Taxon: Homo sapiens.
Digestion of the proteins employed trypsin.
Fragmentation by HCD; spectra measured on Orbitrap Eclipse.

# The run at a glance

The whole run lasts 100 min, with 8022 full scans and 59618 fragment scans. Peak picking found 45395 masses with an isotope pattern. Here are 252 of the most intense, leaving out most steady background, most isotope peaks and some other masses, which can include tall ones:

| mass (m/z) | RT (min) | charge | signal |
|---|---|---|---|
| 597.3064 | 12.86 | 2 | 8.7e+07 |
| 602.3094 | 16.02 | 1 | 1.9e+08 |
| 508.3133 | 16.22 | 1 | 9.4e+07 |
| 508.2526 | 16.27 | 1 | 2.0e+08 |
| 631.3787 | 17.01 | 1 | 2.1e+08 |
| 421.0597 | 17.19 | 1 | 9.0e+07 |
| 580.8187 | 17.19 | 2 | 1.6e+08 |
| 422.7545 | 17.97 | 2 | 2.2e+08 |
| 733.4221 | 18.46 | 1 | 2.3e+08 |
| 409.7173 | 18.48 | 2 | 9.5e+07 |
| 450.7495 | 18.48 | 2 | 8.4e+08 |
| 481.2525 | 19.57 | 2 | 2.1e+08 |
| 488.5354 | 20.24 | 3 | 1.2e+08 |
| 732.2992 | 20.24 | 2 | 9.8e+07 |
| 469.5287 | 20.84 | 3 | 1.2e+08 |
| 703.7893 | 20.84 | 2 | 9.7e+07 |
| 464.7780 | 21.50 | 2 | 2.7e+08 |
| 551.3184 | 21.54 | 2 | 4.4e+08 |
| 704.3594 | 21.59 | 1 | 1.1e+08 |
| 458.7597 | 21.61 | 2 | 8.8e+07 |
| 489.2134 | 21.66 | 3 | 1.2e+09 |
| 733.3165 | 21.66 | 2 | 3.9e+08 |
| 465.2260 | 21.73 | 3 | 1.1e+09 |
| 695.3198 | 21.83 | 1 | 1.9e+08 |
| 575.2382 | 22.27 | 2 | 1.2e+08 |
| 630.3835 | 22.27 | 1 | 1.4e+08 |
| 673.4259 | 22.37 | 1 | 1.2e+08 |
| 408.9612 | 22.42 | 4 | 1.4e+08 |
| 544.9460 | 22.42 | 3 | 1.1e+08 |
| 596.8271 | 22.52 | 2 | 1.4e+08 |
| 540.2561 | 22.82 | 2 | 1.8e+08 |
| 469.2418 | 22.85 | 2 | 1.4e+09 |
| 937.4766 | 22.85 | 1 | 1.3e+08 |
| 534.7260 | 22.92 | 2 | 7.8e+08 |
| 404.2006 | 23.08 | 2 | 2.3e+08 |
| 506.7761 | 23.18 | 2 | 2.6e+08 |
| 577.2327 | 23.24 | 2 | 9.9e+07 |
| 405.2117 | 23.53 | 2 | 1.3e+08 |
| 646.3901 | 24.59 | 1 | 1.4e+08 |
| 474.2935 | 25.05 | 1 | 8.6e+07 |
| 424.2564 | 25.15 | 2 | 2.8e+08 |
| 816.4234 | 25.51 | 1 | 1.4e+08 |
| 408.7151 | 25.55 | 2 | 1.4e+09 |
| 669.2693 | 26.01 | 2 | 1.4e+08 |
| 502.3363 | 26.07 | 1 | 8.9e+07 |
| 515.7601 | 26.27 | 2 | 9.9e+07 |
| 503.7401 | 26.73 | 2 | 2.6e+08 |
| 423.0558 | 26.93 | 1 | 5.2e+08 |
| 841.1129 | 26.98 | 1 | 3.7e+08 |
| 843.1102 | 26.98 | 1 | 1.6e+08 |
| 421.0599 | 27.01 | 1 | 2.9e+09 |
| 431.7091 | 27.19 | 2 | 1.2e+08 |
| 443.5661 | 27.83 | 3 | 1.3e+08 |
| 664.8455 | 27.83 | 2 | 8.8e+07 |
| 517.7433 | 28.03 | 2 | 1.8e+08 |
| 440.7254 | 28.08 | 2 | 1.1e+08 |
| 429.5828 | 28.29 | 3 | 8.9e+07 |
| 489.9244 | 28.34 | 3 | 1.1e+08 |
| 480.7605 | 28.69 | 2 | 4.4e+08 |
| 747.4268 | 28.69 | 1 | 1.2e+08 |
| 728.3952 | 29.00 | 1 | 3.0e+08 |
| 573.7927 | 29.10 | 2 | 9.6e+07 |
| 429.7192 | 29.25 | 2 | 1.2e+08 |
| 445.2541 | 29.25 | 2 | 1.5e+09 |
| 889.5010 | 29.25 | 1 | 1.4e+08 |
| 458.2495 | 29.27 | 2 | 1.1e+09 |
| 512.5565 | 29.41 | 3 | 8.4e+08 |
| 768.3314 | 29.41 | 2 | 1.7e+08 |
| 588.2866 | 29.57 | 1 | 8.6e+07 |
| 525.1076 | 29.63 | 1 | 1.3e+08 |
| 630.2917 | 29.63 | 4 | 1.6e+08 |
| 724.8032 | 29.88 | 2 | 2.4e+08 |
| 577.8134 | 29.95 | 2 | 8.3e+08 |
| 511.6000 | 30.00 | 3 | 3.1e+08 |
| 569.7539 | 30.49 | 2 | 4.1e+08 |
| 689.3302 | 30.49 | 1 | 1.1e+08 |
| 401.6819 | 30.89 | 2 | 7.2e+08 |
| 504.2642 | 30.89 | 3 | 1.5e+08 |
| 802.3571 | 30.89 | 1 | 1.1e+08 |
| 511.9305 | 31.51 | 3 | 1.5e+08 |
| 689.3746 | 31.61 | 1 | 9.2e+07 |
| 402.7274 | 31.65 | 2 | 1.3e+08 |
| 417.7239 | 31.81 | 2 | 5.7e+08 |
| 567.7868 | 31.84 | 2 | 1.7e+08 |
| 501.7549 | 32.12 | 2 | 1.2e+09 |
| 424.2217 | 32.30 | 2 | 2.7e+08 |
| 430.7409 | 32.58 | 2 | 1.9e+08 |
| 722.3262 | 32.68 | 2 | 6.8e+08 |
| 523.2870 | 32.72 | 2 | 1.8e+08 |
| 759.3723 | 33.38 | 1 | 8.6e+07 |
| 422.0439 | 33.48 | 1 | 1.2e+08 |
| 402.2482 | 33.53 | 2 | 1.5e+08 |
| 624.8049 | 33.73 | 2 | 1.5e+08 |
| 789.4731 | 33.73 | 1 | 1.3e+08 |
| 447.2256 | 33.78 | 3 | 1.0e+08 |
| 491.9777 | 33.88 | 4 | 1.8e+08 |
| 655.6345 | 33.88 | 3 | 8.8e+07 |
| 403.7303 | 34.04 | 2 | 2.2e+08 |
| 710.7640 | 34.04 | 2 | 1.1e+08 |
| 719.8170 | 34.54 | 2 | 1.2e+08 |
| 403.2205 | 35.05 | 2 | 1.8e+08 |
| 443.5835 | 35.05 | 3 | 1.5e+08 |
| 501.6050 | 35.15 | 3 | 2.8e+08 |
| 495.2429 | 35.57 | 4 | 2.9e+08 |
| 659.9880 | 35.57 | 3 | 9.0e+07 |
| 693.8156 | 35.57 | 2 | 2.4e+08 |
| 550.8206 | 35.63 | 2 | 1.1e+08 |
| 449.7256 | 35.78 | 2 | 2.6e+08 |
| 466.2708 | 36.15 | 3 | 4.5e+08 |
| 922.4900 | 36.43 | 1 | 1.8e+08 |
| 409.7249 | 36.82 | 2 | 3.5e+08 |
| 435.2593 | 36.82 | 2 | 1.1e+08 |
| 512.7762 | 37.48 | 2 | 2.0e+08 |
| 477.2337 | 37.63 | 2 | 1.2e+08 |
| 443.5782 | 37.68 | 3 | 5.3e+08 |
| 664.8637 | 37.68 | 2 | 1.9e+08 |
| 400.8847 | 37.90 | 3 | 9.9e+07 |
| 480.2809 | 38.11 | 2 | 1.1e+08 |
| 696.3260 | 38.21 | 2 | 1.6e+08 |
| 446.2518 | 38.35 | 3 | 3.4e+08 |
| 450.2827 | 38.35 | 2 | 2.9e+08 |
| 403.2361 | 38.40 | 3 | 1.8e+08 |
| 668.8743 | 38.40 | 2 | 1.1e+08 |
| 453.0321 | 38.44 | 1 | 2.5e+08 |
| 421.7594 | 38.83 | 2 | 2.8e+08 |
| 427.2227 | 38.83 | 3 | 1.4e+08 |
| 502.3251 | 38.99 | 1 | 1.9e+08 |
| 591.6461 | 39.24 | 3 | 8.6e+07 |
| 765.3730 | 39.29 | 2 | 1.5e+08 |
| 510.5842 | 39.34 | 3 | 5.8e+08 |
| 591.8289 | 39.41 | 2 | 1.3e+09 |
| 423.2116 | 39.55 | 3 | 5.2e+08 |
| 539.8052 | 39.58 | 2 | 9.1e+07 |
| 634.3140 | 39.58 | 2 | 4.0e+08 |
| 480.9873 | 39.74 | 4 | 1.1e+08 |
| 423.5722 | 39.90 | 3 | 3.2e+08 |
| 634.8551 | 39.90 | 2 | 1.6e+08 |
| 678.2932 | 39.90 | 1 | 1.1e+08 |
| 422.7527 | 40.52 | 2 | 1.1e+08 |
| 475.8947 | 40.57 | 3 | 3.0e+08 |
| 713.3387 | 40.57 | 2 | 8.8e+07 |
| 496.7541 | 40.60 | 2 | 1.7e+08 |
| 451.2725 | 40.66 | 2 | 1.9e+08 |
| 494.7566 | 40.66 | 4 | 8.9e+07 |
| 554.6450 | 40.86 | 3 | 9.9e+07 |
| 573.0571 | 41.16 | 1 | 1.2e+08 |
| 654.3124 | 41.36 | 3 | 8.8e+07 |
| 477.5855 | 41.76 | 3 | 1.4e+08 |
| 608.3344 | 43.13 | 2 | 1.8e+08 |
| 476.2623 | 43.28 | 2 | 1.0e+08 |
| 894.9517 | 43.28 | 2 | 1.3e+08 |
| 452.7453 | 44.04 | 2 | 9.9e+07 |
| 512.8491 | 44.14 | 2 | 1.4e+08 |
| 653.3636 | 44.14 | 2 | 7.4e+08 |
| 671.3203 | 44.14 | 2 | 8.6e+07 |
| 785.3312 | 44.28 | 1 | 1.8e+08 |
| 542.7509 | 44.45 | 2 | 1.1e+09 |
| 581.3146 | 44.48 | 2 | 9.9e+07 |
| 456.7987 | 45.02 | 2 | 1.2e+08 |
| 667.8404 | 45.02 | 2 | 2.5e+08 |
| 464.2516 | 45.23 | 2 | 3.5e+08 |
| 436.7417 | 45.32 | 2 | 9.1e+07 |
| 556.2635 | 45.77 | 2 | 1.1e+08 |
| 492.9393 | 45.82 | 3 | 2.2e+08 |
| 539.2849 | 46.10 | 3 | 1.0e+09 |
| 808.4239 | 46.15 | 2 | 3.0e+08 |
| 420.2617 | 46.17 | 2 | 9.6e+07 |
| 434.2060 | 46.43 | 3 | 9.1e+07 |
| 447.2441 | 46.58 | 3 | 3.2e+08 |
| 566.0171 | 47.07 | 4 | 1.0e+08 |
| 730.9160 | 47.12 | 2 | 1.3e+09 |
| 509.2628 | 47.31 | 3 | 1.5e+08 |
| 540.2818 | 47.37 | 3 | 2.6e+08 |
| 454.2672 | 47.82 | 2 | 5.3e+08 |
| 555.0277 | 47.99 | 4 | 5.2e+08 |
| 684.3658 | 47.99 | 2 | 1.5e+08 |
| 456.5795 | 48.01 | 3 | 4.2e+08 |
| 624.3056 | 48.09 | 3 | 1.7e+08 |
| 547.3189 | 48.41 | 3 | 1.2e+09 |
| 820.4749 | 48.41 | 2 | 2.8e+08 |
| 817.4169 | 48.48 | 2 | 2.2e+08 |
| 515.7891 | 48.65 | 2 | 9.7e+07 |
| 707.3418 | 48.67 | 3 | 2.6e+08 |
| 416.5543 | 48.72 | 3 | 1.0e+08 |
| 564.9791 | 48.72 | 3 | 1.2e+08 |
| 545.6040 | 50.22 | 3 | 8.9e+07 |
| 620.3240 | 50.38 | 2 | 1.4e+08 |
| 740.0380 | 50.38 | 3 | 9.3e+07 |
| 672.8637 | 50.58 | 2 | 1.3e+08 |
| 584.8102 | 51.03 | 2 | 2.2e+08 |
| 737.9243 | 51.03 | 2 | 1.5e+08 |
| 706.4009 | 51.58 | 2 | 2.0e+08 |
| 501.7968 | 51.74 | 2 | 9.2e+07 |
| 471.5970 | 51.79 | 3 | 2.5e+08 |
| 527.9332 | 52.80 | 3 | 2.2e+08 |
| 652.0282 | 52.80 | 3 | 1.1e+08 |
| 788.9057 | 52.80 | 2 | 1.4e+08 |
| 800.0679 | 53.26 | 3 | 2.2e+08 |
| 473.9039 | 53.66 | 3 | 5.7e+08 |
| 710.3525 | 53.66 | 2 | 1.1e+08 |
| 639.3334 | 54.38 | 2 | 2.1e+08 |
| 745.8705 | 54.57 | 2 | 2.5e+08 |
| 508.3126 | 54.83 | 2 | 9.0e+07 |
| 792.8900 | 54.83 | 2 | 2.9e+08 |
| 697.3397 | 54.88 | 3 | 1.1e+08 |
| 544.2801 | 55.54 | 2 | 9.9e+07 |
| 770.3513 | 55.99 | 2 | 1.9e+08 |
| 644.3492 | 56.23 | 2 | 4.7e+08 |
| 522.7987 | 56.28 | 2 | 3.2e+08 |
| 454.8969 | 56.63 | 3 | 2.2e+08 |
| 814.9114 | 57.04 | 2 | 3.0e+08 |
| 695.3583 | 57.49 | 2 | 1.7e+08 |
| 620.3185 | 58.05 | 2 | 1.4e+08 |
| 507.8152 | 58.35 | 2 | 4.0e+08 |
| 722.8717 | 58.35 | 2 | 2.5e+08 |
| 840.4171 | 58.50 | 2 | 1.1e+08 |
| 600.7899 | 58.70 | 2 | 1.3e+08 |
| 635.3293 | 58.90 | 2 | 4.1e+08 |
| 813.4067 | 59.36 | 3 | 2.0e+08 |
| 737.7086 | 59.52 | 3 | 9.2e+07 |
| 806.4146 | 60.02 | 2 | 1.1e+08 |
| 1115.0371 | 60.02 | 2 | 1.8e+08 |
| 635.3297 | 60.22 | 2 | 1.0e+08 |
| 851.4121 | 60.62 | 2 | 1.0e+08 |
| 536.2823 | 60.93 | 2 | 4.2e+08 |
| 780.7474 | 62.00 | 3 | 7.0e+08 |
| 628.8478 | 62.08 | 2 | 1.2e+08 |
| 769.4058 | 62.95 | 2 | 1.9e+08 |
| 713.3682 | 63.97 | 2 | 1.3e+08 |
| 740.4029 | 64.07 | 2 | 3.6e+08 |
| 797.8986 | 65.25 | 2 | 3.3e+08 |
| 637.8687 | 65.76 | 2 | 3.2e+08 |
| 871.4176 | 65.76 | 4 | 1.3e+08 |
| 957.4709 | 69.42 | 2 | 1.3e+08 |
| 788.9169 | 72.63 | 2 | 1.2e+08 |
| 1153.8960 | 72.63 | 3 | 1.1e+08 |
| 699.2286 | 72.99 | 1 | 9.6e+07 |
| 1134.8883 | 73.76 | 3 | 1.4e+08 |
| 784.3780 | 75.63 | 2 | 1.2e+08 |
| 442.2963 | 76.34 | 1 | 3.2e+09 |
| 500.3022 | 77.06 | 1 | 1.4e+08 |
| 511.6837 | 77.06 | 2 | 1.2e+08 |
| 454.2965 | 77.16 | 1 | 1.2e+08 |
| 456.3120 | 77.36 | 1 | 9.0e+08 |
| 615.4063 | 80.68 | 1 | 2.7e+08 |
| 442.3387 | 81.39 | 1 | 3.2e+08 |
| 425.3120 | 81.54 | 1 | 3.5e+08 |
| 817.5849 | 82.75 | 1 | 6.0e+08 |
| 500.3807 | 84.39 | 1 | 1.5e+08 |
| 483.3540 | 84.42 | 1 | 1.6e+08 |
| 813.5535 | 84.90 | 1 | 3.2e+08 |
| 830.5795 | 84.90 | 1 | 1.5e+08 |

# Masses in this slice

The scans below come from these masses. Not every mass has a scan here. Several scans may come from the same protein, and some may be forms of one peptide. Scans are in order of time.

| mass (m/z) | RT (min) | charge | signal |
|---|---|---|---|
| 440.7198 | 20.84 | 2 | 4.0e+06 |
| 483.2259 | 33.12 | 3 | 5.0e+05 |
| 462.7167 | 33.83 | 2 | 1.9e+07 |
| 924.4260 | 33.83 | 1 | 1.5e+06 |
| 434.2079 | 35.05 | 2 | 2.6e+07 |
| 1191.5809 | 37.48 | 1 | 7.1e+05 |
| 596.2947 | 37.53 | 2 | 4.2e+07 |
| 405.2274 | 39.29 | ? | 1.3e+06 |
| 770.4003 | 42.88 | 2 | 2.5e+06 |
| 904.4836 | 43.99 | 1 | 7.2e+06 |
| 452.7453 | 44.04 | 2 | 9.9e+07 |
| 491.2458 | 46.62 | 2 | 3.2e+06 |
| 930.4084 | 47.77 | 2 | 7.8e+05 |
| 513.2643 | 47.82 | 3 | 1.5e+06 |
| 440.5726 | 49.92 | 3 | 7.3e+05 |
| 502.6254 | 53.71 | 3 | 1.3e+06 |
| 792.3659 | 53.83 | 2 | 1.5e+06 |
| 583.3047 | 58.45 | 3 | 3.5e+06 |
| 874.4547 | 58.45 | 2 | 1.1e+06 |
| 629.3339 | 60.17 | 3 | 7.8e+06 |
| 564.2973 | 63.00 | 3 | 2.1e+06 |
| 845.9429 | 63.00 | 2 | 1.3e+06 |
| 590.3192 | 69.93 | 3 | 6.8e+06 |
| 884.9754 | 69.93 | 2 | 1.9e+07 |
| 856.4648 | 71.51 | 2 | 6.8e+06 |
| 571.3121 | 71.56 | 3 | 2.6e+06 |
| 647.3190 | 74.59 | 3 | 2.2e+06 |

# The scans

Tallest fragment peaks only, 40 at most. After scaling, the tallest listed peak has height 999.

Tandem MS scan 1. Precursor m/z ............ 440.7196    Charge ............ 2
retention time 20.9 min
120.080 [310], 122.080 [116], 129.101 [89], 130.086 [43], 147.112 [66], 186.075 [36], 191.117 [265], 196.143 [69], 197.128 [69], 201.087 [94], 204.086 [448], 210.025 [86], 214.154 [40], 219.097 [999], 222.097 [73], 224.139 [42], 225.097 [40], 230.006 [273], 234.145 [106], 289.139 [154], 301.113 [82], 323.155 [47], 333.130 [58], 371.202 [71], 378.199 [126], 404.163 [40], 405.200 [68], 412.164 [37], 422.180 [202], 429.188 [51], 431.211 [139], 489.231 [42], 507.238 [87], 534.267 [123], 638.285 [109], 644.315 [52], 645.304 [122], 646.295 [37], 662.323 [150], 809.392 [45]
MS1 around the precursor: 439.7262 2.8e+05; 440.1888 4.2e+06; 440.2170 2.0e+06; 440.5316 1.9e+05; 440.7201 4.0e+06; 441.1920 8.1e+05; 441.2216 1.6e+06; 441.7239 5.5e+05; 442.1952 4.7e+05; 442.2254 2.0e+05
Potential peptides:
1. AFQYHSK	high
Source protein: Plasminogen (PLG, P00747) (or a close relative)
Identified fragments: 147.11 [y1]; 234.15 [y2]; 371.20 [y3]; 534.27 [y4]; 662.32 [y5]; 809.39 [y6]; 405.20 [y6²⁺]; 129.10 [y1-H2O]; 130.09 [y1-NH3]; 644.32 [y5-H2O]; 645.30 [y5-NH3]; 323.16 [y5-NH3²⁺]; 191.12 [a2]; 429.19 [int(QYH)]; 120.08 [imm. F]

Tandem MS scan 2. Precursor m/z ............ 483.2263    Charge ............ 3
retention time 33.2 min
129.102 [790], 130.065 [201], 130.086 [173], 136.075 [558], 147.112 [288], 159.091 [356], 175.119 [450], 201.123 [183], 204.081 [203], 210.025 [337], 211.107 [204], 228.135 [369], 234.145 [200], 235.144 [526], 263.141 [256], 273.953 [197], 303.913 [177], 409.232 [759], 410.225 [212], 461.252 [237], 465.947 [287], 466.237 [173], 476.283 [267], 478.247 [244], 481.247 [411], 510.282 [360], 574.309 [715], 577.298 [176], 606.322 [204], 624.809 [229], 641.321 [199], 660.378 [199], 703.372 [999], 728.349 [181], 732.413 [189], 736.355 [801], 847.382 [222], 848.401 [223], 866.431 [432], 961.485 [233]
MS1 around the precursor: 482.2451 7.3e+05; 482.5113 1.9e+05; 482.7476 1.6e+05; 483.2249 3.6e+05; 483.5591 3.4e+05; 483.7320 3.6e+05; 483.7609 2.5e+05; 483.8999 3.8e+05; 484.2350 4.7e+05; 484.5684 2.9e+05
Potential peptides:
1. KCQSWSSMTPHR	fairly high
Source protein: Plasminogen (PLG, P00747)
Identified fragments: 175.12 [y1]; 409.23 [y3]; 510.28 [y4]; 641.32 [y5]; 728.35 [y6]; 159.09 [imm. W]

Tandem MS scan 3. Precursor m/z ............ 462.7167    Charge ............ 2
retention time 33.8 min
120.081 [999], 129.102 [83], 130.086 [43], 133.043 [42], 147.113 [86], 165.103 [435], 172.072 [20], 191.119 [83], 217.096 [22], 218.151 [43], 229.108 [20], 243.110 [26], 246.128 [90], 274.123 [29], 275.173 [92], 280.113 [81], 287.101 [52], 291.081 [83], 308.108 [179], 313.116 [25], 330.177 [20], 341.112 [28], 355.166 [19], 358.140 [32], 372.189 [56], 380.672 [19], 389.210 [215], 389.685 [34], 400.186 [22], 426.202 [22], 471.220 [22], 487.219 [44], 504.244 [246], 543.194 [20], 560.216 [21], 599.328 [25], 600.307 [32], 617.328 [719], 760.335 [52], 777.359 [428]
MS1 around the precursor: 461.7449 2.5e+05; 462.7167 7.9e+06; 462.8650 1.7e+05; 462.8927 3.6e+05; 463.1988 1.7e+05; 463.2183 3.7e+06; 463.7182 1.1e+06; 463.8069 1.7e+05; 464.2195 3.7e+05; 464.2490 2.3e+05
Potential peptides:
1. FC[Carbamidomethyl]LDNGAK	high
Source protein: Phosphoglycerate kinase 1 (PGK1, P00558)
Identified fragments: 147.11 [y1]; 218.15 [y2]; 275.17 [y3]; 504.24 [y5]; 617.33 [y6]; 777.36 [y7]; 308.11 [b2]; 129.10 [y1-H2O]; 130.09 [y1-NH3]; 372.19 [y4-NH3]; 487.22 [y5-NH3]; 600.31 [y6-NH3]; 760.34 [y7-NH3]; 380.67 [y7-NH3²⁺]; 280.11 [a2]; 172.07 [int(NG)]; 243.11 [int(NGA)]; 246.13 [int(C[Carbamidomethyl]L-CO)]; 274.12 [int(C[Carbamidomethyl]L)]; 287.10 [int(DNG)]; 358.14 [int(DNGA)]; 400.19 [int(LDNG)]; 120.08 [imm. F]; 133.04 [imm. C(cam)]

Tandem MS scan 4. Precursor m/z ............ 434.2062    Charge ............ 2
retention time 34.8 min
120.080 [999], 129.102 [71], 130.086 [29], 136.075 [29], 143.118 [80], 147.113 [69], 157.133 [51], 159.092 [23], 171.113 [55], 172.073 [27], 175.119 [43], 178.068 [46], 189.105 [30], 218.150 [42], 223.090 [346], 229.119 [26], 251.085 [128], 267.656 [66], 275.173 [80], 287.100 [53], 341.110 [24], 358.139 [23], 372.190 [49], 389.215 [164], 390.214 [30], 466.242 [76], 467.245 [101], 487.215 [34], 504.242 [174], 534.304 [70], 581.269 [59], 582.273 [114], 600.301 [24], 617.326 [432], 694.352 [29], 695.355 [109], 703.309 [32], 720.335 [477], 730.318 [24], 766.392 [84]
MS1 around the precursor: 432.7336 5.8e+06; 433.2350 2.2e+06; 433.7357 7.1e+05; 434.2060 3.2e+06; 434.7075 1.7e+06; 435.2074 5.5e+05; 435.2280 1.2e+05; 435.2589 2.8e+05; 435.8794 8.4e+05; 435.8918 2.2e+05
Compared with scan 3, this peptide measures about 57.02 Da lighter. Recurring here: that scan's y1, y2, y3, y5 and y6. Moved by the same mass: that scan's b2 to 251.09, y7 to 720.34.
Potential peptides:
1. FCLDNGAK	high
Source protein: Phosphoglycerate kinase 1 (PGK1, P00558)
Identified fragments: 147.11 [y1]; 218.15 [y2]; 275.17 [y3]; 389.22 [y4]; 504.24 [y5]; 617.33 [y6]; 720.34 [y7]; 251.09 [b2]; 129.10 [y1-H2O]; 130.09 [y1-NH3]; 372.19 [y4-NH3]; 487.22 [y5-NH3]; 600.30 [y6-NH3]; 703.31 [y7-NH3]; 223.09 [a2]; 172.07 [int(NG)]; 229.12 [int(LD)]; 287.10 [int(DNG)]; 358.14 [int(DNGA)]; 120.08 [imm. F]

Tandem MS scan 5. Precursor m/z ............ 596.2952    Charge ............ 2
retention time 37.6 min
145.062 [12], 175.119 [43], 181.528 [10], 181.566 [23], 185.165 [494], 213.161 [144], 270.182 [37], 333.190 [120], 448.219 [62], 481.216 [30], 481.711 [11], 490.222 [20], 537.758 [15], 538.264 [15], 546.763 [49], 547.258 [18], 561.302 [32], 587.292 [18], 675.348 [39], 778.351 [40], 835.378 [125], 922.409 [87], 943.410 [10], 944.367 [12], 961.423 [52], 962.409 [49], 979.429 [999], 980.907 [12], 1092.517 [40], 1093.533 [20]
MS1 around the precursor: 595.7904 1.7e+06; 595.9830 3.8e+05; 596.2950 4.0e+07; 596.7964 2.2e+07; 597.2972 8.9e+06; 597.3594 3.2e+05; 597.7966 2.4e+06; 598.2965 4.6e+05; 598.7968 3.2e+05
Potential peptides:
1. VIGSGCNLDSAR	high
Source protein: L-lactate dehydrogenase A chain (LDHA, P00338) (or a close relative)
Identified fragments: 175.12 [y1]; 333.19 [y3]; 448.22 [y4]; 561.30 [y5]; 675.35 [y6]; 778.35 [y7]; 835.38 [y8]; 922.41 [y9]; 979.43 [y10]; 490.22 [y10²⁺]; 1092.52 [y11]; 546.76 [y11²⁺]; 213.16 [b2]; 270.18 [b3]; 961.42 [y10-H2O]; 962.41 [y10-NH3]; 481.22 [y10-H2O²⁺]; 481.71 [y10-NH3²⁺]; 537.76 [y11-H2O²⁺]; 185.17 [a2]; 587.29 [p-H2O²⁺]; 145.06 [int(GS)]; 538.26 [y11-H2O²⁺ 13C]

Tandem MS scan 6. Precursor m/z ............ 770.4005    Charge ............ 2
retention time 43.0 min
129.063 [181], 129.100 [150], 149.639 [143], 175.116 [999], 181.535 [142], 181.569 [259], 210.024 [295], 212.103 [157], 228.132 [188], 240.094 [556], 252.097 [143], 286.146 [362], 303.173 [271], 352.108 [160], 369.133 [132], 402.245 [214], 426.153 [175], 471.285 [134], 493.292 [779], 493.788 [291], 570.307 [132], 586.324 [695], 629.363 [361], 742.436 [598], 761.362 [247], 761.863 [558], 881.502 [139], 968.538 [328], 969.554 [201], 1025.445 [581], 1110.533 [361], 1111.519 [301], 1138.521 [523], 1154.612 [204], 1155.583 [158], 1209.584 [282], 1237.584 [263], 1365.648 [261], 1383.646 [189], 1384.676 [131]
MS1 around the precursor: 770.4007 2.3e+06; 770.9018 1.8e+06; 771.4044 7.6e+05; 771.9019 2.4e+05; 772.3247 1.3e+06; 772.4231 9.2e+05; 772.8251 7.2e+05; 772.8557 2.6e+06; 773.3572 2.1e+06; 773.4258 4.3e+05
Potential peptides:
1. [Gln->pyro-Glu]-QQEGESRLNLVQR	high
Source protein: L-lactate dehydrogenase A chain (LDHA, P00338) (or a close relative)
Identified fragments: 175.12 [y1]; 303.17 [y2]; 402.25 [y3]; 629.36 [y5]; 742.44 [y6]; 493.29 [y8²⁺]; 586.32 [y10²⁺]; 240.09 [b2]; 369.13 [b3]; 426.15 [b4]; 1025.45 [b9]; 1138.52 [b10]; 1237.58 [b11]; 1365.65 [b12]; 286.15 [y2-NH3]; 881.50 [y7-NH3]; 968.54 [y8-NH3]; 1154.61 [y10-NH3]; 352.11 [b3-NH3]; 212.10 [a2]; 1110.53 [a10]; 761.86 [p-NH3²⁺]; 228.13 [int(LN)]

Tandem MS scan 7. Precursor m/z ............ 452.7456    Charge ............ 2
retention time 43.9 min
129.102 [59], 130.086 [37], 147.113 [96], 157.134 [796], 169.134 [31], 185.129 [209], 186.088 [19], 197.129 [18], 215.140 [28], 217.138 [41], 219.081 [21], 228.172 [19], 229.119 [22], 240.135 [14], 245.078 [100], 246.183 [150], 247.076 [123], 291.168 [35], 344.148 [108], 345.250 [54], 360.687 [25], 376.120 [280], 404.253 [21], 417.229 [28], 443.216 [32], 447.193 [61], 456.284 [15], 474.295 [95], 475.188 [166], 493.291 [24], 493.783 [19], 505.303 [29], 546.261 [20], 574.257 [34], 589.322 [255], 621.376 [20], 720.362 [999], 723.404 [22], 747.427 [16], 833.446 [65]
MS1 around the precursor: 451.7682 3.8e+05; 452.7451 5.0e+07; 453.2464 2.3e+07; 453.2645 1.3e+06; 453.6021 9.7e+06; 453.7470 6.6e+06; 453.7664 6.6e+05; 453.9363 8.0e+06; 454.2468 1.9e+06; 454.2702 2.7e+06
Potential peptides:
1. ALMDEVVK	high
Source protein: Phosphoglycerate kinase 1 (PGK1, P00558)
Identified fragments: 147.11 [y1]; 246.18 [y2]; 345.25 [y3]; 474.30 [y4]; 589.32 [y5]; 720.36 [y6]; 360.69 [y6²⁺]; 833.45 [y7]; 417.23 [y7²⁺]; 185.13 [b2]; 129.10 [y1-H2O]; 130.09 [y1-NH3]; 228.17 [y2-H2O]; 456.28 [y4-H2O]; 157.13 [a2]; 219.08 [int(MD-CO)]; 229.12 [int(EV)]; 245.08 [int(DE)]; 247.08 [int(MD)]; 344.15 [int(DEV)]; 376.12 [int(MDE)]; 443.22 [int(DEVV)]; 475.19 [int(MDEV)]
Looks chimeric with: ELIQKELTIGSK [z=3] - 291.17 [y3]; 404.25 [y4]; 505.30 [y5]; 747.43 [y7]

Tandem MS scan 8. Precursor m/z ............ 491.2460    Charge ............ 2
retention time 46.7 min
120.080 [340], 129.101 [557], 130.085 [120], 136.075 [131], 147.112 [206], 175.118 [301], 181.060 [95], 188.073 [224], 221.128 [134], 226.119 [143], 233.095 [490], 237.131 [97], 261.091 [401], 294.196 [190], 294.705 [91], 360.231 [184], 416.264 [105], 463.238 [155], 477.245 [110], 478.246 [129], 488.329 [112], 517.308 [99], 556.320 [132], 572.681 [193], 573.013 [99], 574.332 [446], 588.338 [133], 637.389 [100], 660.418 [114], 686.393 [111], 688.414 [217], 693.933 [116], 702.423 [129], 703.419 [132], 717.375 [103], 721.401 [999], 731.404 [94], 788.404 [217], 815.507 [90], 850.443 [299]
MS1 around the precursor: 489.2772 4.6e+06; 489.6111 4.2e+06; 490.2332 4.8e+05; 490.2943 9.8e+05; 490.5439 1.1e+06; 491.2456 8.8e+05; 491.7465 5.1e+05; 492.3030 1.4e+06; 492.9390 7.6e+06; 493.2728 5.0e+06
Potential peptides:
1. MEFGTAGLR	high
Source protein: Phosphopentomutase (PGM2, Q96G03)
Identified fragments: 175.12 [y1]; 416.26 [y4]; 517.31 [y5]; 574.33 [y6]; 721.40 [y7]; 850.44 [y8]; 261.09 [b2]; 556.32 [y6-H2O]; 233.10 [a2]; 120.08 [imm. F]

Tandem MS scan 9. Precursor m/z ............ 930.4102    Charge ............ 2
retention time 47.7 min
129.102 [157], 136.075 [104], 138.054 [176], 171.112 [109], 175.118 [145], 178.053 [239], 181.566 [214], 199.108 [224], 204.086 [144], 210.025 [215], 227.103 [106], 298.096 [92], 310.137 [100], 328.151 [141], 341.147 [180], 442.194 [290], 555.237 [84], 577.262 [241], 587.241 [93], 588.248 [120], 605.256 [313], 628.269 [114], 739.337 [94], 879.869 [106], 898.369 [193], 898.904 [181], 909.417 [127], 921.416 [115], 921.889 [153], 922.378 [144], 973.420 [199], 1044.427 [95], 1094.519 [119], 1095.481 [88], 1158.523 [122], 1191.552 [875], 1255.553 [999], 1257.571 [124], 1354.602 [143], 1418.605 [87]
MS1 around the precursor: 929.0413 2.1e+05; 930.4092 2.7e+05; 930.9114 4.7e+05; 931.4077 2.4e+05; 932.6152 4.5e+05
Potential peptides:
1. TPENYPNAGLTM[Oxidation]NYCR	high
Source protein: Plasminogen (PLG, P00747)
Identified fragments: 175.12 [y1]; 555.24 [y4]; 973.42 [y8]; 1255.55 [y11]; 1418.61 [y12]; 879.87 [y15²⁺]; 199.11 [b2]; 328.15 [b3]; 442.19 [b4]; 605.26 [b5]; 1158.52 [b11]; 909.42 [y8-CH4SO]; 1191.55 [y11-CH4SO]; 310.14 [b3-H2O]; 587.24 [b5-H2O]; 171.11 [a2]; 577.26 [a5]; 921.42 [p-H2O²⁺]; 921.89 [p-NH3²⁺]; 227.10 [int(PE)]; 341.15 [int(PEN)]; 136.08 [imm. Y]

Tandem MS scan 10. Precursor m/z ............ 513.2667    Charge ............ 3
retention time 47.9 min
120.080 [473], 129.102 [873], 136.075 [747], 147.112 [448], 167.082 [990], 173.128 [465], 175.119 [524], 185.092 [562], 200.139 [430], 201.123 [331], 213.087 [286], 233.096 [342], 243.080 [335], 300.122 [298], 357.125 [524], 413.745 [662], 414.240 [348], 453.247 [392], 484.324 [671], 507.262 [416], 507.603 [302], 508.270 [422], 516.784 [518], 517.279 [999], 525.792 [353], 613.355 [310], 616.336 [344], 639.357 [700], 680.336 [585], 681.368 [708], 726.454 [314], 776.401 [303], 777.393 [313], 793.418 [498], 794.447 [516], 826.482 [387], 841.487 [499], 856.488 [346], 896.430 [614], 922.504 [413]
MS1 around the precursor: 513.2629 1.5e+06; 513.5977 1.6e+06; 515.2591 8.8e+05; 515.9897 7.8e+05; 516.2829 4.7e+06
Potential peptides:
1. EMNIQQLTNYRK	high
Source protein: Calretinin (CALB2, P22676)
Identified fragments: 147.11 [y1]; 681.37 [y5]; 794.45 [y6]; 922.50 [y7]; 525.79 [y8²⁺]; 639.36 [y10²⁺]; 129.10 [y1-H2O]; 453.25 [y7-NH3²⁺]; 516.78 [y8-H2O²⁺]; 517.28 [y8-NH3²⁺]; 243.08 [b2-H2O]; 357.13 [b3-H2O]; 233.10 [a2]; 507.26 [p-H2O³⁺]; 136.08 [imm. Y]

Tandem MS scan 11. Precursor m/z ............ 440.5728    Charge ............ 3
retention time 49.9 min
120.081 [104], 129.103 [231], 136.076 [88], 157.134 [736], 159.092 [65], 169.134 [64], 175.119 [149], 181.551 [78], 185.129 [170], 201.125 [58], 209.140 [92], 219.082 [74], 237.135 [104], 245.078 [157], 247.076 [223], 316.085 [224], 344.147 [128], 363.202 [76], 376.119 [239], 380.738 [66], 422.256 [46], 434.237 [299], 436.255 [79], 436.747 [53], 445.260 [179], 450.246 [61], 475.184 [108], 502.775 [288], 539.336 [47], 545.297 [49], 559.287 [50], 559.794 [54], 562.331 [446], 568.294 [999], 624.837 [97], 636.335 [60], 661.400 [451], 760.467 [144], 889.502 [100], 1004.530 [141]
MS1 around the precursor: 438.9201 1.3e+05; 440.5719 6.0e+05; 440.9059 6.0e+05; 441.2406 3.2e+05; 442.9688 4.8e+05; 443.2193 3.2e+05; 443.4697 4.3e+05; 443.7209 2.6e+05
Relative to scan 7, this peptide measures about 415.22 Da heavier. Recurring here: scan 7's b2. Moved by the same mass, divided by the ion's charge: scan 7's y1 to 562.33 (y5 here), y2 to 661.40 (y6 here), y3 to 760.47 (y7 here), y5 to 1004.53 (y9 here), y6²⁺ to 568.29 (y10²⁺ here).
Potential peptides:
1. ALMDEVVKATSR	high
Source protein: Phosphoglycerate kinase 1 (PGK1, P00558)
Identified fragments: 175.12 [y1]; 363.20 [y3]; 434.24 [y4]; 562.33 [y5]; 661.40 [y6]; 760.47 [y7]; 380.74 [y7²⁺]; 445.26 [y8²⁺]; 1004.53 [y9]; 502.78 [y9²⁺]; 568.29 [y10²⁺]; 624.84 [y11²⁺]; 185.13 [b2]; 436.26 [y8-H2O²⁺]; 436.75 [y8-NH3²⁺]; 559.29 [y10-H2O²⁺]; 157.13 [a2]; 219.08 [int(MD-CO)]; 245.08 [int(DE)]; 247.08 [int(MD)]; 344.15 [int(DEV)]; 376.12 [int(MDE)]; 475.18 [int(MDEV)]

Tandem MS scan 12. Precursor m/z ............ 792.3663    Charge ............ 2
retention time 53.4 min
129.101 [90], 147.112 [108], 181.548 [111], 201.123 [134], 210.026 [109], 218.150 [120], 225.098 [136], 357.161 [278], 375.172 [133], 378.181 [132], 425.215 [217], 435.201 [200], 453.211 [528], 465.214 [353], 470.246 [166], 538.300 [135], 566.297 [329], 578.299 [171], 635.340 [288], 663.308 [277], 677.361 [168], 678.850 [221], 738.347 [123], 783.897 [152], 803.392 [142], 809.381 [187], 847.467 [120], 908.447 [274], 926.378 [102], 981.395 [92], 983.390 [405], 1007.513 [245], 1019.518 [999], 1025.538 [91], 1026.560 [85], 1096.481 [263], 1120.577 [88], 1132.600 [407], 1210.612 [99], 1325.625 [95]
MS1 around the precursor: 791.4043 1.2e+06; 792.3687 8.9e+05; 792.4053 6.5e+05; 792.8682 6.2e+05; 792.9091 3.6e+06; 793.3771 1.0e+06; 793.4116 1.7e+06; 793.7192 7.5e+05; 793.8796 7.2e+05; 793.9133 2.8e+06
Potential peptides:
1. GCITIIGGGDTATCCAK	fairly high
Source protein: Phosphoglycerate kinase 1 (PGK1, P00558)
Identified fragments: 147.11 [y1]; 218.15 [y2]; 926.38 [y10]; 983.39 [y11]; 1096.48 [y12]; 375.17 [b4]; 129.10 [y1-H2O]; 201.12 [y2-NH3]; 357.16 [b4-H2O]; 470.25 [b5-H2O]

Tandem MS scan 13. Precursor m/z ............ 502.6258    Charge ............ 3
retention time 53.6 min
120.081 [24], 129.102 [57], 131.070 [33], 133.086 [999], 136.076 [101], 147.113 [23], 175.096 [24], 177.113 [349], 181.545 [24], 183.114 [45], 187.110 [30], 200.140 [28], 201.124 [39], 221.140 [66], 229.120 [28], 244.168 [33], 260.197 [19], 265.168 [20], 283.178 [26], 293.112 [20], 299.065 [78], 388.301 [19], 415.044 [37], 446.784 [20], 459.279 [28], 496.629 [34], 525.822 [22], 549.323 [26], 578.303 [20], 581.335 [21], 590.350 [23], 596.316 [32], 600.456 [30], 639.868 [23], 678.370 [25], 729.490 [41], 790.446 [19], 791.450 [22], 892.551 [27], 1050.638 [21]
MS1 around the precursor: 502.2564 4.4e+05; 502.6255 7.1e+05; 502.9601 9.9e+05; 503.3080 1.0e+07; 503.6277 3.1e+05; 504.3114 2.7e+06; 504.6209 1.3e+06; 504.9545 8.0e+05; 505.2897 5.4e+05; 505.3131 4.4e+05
Potential peptides:
1. QVVESAYEVIKLK	high
Source protein: L-lactate dehydrogenase A chain (LDHA, P00338)
Identified fragments: 147.11 [y1]; 260.20 [y2]; 600.46 [y5]; 729.49 [y6]; 892.55 [y7]; 446.78 [y7²⁺]; 1050.64 [y9]; 525.82 [y9²⁺]; 639.87 [y11²⁺]; 129.10 [y1-H2O]; 581.34 [y10-H2O²⁺]; 200.14 [a2]; 496.63 [p-H2O³⁺]; 136.08 [imm. Y]

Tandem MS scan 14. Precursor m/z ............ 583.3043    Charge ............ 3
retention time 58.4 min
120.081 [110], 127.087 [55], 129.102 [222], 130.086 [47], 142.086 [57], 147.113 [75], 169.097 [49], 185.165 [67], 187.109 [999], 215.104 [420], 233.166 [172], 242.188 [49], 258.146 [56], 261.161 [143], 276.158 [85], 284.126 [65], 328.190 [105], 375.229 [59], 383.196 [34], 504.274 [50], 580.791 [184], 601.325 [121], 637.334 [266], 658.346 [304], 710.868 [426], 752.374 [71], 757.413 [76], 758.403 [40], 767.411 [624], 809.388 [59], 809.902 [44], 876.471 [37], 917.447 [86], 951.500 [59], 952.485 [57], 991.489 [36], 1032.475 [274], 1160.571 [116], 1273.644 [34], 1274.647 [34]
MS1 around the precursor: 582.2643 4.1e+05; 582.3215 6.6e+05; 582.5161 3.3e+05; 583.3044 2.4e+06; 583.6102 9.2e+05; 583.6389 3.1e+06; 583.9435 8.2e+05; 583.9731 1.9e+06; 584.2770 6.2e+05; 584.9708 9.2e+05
Potential peptides:
1. DVLFLKDC[Carbamidomethyl]VGPEVEK	high
Source protein: Phosphoglycerate kinase 1 (PGK1, P00558)
Identified fragments: 147.11 [y1]; 276.16 [y2]; 375.23 [y3]; 504.27 [y4]; 601.33 [y5]; 658.35 [y6]; 757.41 [y7]; 917.45 [y8]; 1032.48 [y9]; 1160.57 [y10]; 580.79 [y10²⁺]; 1273.64 [y11]; 637.33 [y11²⁺]; 710.87 [y12²⁺]; 767.41 [y13²⁺]; 215.10 [b2]; 328.19 [b3]; 991.49 [b8]; 129.10 [y1-H2O]; 130.09 [y1-NH3]; 258.15 [y2-H2O]; 758.40 [y13-H2O²⁺]; 187.11 [a2]; 233.17 [int(LF-CO)]; 242.19 [int(LK)]; 261.16 [int(LF)]; 284.13 [int(GPE)]; 383.20 [int(VGPE)]; 120.08 [imm. F]; 1274.65 [y11 13C]

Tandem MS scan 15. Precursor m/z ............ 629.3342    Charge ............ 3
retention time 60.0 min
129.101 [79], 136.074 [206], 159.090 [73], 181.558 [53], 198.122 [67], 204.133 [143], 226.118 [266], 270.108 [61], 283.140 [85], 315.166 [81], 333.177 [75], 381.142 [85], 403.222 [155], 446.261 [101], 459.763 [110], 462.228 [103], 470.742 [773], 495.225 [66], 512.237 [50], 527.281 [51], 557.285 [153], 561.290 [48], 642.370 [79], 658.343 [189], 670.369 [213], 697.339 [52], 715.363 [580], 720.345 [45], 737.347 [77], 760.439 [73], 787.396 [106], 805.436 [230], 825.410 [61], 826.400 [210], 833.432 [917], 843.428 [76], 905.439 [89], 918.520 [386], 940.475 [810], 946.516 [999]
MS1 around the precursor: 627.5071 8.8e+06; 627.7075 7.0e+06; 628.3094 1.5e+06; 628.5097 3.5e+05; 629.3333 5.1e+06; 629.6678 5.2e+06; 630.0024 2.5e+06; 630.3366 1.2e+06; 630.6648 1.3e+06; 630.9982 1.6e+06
Potential peptides:
1. TVSYTQFLLPTNAFGAR	low
Source protein: CDK5 and ABL1 enzyme substrate 1 (CABLES1, Q8TDN4), if the peptide is right
Identified fragments: 833.43 [y8]; 946.52 [y9]; 843.43 [y15²⁺]; 940.48 [b8]; 136.07 [imm. Y]

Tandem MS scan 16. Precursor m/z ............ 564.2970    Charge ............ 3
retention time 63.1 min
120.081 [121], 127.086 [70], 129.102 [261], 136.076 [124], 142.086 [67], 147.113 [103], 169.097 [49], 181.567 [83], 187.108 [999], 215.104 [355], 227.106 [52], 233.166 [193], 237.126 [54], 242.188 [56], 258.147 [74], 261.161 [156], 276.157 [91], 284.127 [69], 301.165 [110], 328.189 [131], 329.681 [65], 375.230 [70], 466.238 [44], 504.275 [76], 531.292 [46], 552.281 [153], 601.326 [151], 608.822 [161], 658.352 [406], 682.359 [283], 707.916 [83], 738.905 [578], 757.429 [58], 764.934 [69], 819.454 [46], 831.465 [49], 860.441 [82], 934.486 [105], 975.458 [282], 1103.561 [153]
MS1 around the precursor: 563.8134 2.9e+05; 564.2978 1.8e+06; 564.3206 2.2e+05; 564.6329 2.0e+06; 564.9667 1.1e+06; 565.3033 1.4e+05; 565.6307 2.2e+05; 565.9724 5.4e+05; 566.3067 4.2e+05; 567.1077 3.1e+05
Relative to scan 14, this peptide measures about 57.02 Da lighter. Shared peaks include scan 14's b3, y1, y2, y3, y4, y5, y6 and y7. Moved by the same mass, divided by the ion's charge: that scan's b8 to 934.49, y8 to 860.44, y9 to 975.46, y10 to 1103.56, y10²⁺ to 552.28.
Potential peptides:
1. DVLFLKDCVGPEVEK	high
Source protein: Phosphoglycerate kinase 1 (PGK1, P00558)
Identified fragments: 147.11 [y1]; 276.16 [y2]; 375.23 [y3]; 504.28 [y4]; 601.33 [y5]; 301.17 [y5²⁺]; 658.35 [y6]; 329.68 [y6²⁺]; 757.43 [y7]; 860.44 [y8]; 975.46 [y9]; 1103.56 [y10]; 552.28 [y10²⁺]; 608.82 [y11²⁺]; 682.36 [y12²⁺]; 738.91 [y13²⁺]; 215.10 [b2]; 328.19 [b3]; 831.47 [b7]; 934.49 [b8]; 258.15 [y2-H2O]; 187.11 [a2]; 227.11 [int(PE)]; 242.19 [int(LK)]; 284.13 [int(GPE)]; 120.08 [imm. F]

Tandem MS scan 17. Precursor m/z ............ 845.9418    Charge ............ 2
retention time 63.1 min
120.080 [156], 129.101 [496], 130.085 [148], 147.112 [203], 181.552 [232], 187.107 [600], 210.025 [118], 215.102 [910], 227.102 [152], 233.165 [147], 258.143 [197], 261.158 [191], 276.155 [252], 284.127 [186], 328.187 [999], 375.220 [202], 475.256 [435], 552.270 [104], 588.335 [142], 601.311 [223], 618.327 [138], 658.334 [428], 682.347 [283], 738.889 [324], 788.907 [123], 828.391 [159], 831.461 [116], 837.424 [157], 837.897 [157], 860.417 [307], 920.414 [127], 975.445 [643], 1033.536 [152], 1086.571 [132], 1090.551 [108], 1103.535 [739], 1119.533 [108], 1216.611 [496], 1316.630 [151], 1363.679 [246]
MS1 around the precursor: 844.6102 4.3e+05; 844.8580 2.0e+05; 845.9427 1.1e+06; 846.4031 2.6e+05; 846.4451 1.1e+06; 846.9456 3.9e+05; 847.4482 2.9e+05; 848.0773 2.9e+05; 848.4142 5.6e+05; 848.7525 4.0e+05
Same neutral mass as scan 16, at another charge and at about the same time. The peaks in common include scan 16's b7, y1, y2, y3, y9, y10²⁺, y12²⁺ and y13²⁺.
Potential peptides:
1. DVLFLKDCVGPEVEK	high
Source protein: Phosphoglycerate kinase 1 (PGK1, P00558)
Identified fragments: 147.11 [y1]; 276.16 [y2]; 375.22 [y3]; 601.31 [y5]; 658.33 [y6]; 860.42 [y8]; 975.45 [y9]; 1103.54 [y10]; 552.27 [y10²⁺]; 1216.61 [y11]; 1363.68 [y12]; 682.35 [y12²⁺]; 738.89 [y13²⁺]; 215.10 [b2]; 328.19 [b3]; 475.26 [b4]; 588.34 [b5]; 831.46 [b7]; 1033.54 [b9]; 1090.55 [b10]; 1316.63 [b12]; 129.10 [y1-H2O]; 130.09 [y1-NH3]; 258.14 [y2-H2O]; 187.11 [a2]; 837.42 [p-NH3²⁺]; 227.10 [int(PE)]; 233.17 [int(LF-CO)]; 261.16 [int(LF)]; 120.08 [imm. F]

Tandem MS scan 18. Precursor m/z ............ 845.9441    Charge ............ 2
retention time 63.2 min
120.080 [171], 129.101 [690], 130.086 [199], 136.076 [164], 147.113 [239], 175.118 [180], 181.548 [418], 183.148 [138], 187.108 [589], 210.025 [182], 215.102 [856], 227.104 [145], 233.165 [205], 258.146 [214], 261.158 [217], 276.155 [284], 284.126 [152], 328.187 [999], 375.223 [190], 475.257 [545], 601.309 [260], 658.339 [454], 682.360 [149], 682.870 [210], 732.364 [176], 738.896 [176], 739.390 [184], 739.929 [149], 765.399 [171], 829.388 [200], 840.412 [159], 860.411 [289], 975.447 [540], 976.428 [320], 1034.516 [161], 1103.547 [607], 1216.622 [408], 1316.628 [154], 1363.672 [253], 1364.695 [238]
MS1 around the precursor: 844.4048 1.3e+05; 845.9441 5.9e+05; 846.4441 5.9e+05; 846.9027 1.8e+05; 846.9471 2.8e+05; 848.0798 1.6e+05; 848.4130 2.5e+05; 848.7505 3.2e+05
Same neutral mass as scan 16, at another charge and at about the same time. Recurring here: that scan's y1, y2, y3, y6, y9, y10, y12²⁺ and y13²⁺.
Potential peptides:
1. DVLFLKDCVGPEVEK	high
Source protein: Phosphoglycerate kinase 1 (PGK1, P00558)
Identified fragments: 147.11 [y1]; 276.16 [y2]; 375.22 [y3]; 601.31 [y5]; 658.34 [y6]; 860.41 [y8]; 975.45 [y9]; 1103.55 [y10]; 1216.62 [y11]; 1363.67 [y12]; 682.36 [y12²⁺]; 738.90 [y13²⁺]; 215.10 [b2]; 328.19 [b3]; 475.26 [b4]; 129.10 [y1-H2O]; 130.09 [y1-NH3]; 258.15 [y2-H2O]; 739.39 [y7-H2O]; 187.11 [a2]; 227.10 [int(PE)]; 233.17 [int(LF-CO)]; 261.16 [int(LF)]; 284.13 [int(GPE)]; 120.08 [imm. F]

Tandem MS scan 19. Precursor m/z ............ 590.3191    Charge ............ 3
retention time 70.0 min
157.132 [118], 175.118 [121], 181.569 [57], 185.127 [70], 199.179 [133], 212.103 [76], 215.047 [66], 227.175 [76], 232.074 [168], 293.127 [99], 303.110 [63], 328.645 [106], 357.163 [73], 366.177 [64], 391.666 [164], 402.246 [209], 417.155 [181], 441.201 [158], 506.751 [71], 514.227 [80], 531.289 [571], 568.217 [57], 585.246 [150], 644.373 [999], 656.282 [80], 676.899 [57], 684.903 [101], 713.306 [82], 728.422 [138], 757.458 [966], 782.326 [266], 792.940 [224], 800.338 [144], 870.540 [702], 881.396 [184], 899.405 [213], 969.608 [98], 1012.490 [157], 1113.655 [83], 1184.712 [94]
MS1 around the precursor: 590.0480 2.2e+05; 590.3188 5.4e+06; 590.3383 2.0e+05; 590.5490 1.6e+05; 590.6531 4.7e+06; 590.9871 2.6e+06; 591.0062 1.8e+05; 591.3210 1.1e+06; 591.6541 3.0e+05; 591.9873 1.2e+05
Potential peptides:
1. AC[Carbamidomethyl]ANPAAGSVILLENLR	high
Source protein: Phosphoglycerate kinase 1 (PGK1, P00558)
Identified fragments: 175.12 [y1]; 402.25 [y3]; 531.29 [y4]; 644.37 [y5]; 757.46 [y6]; 870.54 [y7]; 969.61 [y8]; 1113.66 [y10]; 676.90 [y13²⁺]; 232.07 [b2]; 303.11 [b3]; 417.16 [b4]; 585.25 [b6]; 656.28 [b7]; 713.31 [b8]; 800.34 [b9]; 899.41 [b10]; 1012.49 [b11]; 568.22 [b6-NH3]; 782.33 [b9-H2O]; 881.40 [b10-H2O]; 199.18 [int(IL-CO)]; 212.10 [int(NP)]; 227.18 [int(IL)]

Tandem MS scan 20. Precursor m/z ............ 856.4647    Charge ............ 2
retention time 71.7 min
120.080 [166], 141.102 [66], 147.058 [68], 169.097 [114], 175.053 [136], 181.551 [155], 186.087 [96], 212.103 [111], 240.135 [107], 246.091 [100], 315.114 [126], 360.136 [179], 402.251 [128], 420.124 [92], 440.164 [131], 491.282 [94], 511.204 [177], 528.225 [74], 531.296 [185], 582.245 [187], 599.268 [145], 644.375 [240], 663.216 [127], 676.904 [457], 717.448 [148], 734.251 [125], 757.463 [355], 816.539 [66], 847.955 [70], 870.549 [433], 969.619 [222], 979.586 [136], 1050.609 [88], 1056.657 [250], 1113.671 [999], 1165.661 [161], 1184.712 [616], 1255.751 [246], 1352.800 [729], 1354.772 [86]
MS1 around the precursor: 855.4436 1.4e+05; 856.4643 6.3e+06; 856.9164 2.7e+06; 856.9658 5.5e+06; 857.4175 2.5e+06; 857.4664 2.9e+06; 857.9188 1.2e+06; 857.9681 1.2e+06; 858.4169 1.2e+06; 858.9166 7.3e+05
Relative to scan 19, the neutral mass is about 57.02 Da lighter. Recurring here: scan 19's y3, y4, y5, y6, y7, y8, y10 and y13²⁺. Shifted by that mass: that scan's b2 to 175.05, b3 to 246.09, b4 to 360.14, b6 to 528.23, b7 to 599.27.
Potential peptides:
1. ACANPAAGSVILLENLR	high
Source protein: Phosphoglycerate kinase 1 (PGK1, P00558)
Identified fragments: 402.25 [y3]; 531.30 [y4]; 644.38 [y5]; 757.46 [y6]; 870.55 [y7]; 969.62 [y8]; 1056.66 [y9]; 1113.67 [y10]; 1184.71 [y11]; 1255.75 [y12]; 1352.80 [y13]; 676.90 [y13²⁺]; 175.05 [b2]; 246.09 [b3]; 360.14 [b4]; 528.23 [b6]; 599.27 [b7]; 440.16 [b5-NH3]; 511.20 [b6-NH3]; 582.25 [b7-NH3]; 147.06 [a2]; 847.96 [p-NH3²⁺]; 141.10 [int(PA-CO)]; 169.10 [int(PA)]; 186.09 [int(AN)]; 212.10 [int(NP)]; 240.14 [int(PAA)]

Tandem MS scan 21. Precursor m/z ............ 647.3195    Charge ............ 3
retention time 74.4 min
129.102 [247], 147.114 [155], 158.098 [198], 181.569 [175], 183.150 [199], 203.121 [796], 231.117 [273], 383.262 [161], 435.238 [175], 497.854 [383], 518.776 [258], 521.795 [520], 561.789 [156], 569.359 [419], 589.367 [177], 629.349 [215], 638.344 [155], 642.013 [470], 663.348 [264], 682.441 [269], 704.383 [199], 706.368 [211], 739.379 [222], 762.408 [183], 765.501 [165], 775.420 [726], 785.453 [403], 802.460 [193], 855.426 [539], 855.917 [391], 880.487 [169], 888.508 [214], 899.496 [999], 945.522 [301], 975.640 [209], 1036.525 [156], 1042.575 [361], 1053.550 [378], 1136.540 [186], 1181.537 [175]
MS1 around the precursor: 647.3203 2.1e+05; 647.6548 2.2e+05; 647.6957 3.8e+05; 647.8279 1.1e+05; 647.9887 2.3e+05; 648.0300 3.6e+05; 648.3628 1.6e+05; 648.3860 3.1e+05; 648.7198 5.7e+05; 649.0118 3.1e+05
Potential peptides:
1. MVTMVEIDQMVIDGCKK	fairly high
Source protein: Spermine synthase (SMS, P52788)
Identified fragments: 147.11 [y1]; 435.24 [y4]; 663.35 [y6]; 762.41 [y7]; 1136.54 [y10]; 739.38 [y13²⁺]; 855.43 [y15²⁺]; 231.12 [b2]; 129.10 [y1-H2O]; 203.12 [a2]

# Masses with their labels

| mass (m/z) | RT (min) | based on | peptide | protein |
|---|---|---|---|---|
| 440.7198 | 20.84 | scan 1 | AFQYHSK | PLG (or a close relative) |
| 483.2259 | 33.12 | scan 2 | KCQSWSSMTPHR | PLG |
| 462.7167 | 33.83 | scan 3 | FC[Carbamidomethyl]LDNGAK | PGK1 |
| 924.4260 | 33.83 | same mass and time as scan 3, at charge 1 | FC[Carbamidomethyl]LDNGAK | PGK1 |
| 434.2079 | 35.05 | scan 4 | FCLDNGAK | PGK1 |
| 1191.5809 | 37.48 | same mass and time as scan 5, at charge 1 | VIGSGCNLDSAR | LDHA (or a close relative) |
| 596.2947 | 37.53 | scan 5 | VIGSGCNLDSAR | LDHA (or a close relative) |
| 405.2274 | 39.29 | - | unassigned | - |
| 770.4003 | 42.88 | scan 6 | [Gln->pyro-Glu]-QQEGESRLNLVQR | LDHA (or a close relative) |
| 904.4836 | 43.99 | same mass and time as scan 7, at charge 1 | ALMDEVVK | PGK1 |
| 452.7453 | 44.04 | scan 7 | ALMDEVVK | PGK1 |
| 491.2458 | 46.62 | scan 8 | MEFGTAGLR | PGM2 |
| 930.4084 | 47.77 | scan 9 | TPENYPNAGLTM[Oxidation]NYCR | PLG |
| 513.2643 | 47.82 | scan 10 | EMNIQQLTNYRK | CALB2 |
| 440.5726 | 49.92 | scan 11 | ALMDEVVKATSR | PGK1 |
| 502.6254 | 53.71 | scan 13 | QVVESAYEVIKLK | LDHA |
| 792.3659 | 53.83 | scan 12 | GCITIIGGGDTATCCAK | PGK1 |
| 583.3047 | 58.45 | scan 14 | DVLFLKDC[Carbamidomethyl]VGPEVEK | PGK1 |
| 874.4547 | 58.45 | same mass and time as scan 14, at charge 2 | DVLFLKDC[Carbamidomethyl]VGPEVEK | PGK1 |
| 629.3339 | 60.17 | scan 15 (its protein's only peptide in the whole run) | TVSYTQFLLPTNAFGAR (uncertain) | CABLES1, if the peptide is right (rests on one peptide) |
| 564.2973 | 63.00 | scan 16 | DVLFLKDCVGPEVEK | PGK1 |
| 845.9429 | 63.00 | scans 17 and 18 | DVLFLKDCVGPEVEK | PGK1 |
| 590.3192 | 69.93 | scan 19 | AC[Carbamidomethyl]ANPAAGSVILLENLR | PGK1 |
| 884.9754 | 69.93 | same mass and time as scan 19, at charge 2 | AC[Carbamidomethyl]ANPAAGSVILLENLR | PGK1 |
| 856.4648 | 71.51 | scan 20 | ACANPAAGSVILLENLR | PGK1 |
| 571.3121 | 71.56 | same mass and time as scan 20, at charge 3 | ACANPAAGSVILLENLR | PGK1 |
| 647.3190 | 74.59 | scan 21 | MVTMVEIDQMVIDGCKK | SMS |

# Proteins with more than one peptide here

- Scans 1, 2 and 9: 3 peptides of Plasminogen (PLG, P00747). These scans cover residues 63-69, 397-408 and 412-427 of its 810 residues. 1 of the peptides could also come from a close relative.
- Scans 3, 4, 7, 11, 12, 14, 16, 17, 18, 19 and 20: 6 peptides of Phosphoglycerate kinase 1 (PGK1, P00558). These scans cover residues 49-56, 92-123 and 354-382 of its 417 residues.
- Scans 5, 6 and 13: 3 peptides of L-lactate dehydrogenase A chain (LDHA, P00338). These scans cover residues 100-112, 158-169 and 233-245 of its 332 residues. 2 of the peptides could also come from a close relative.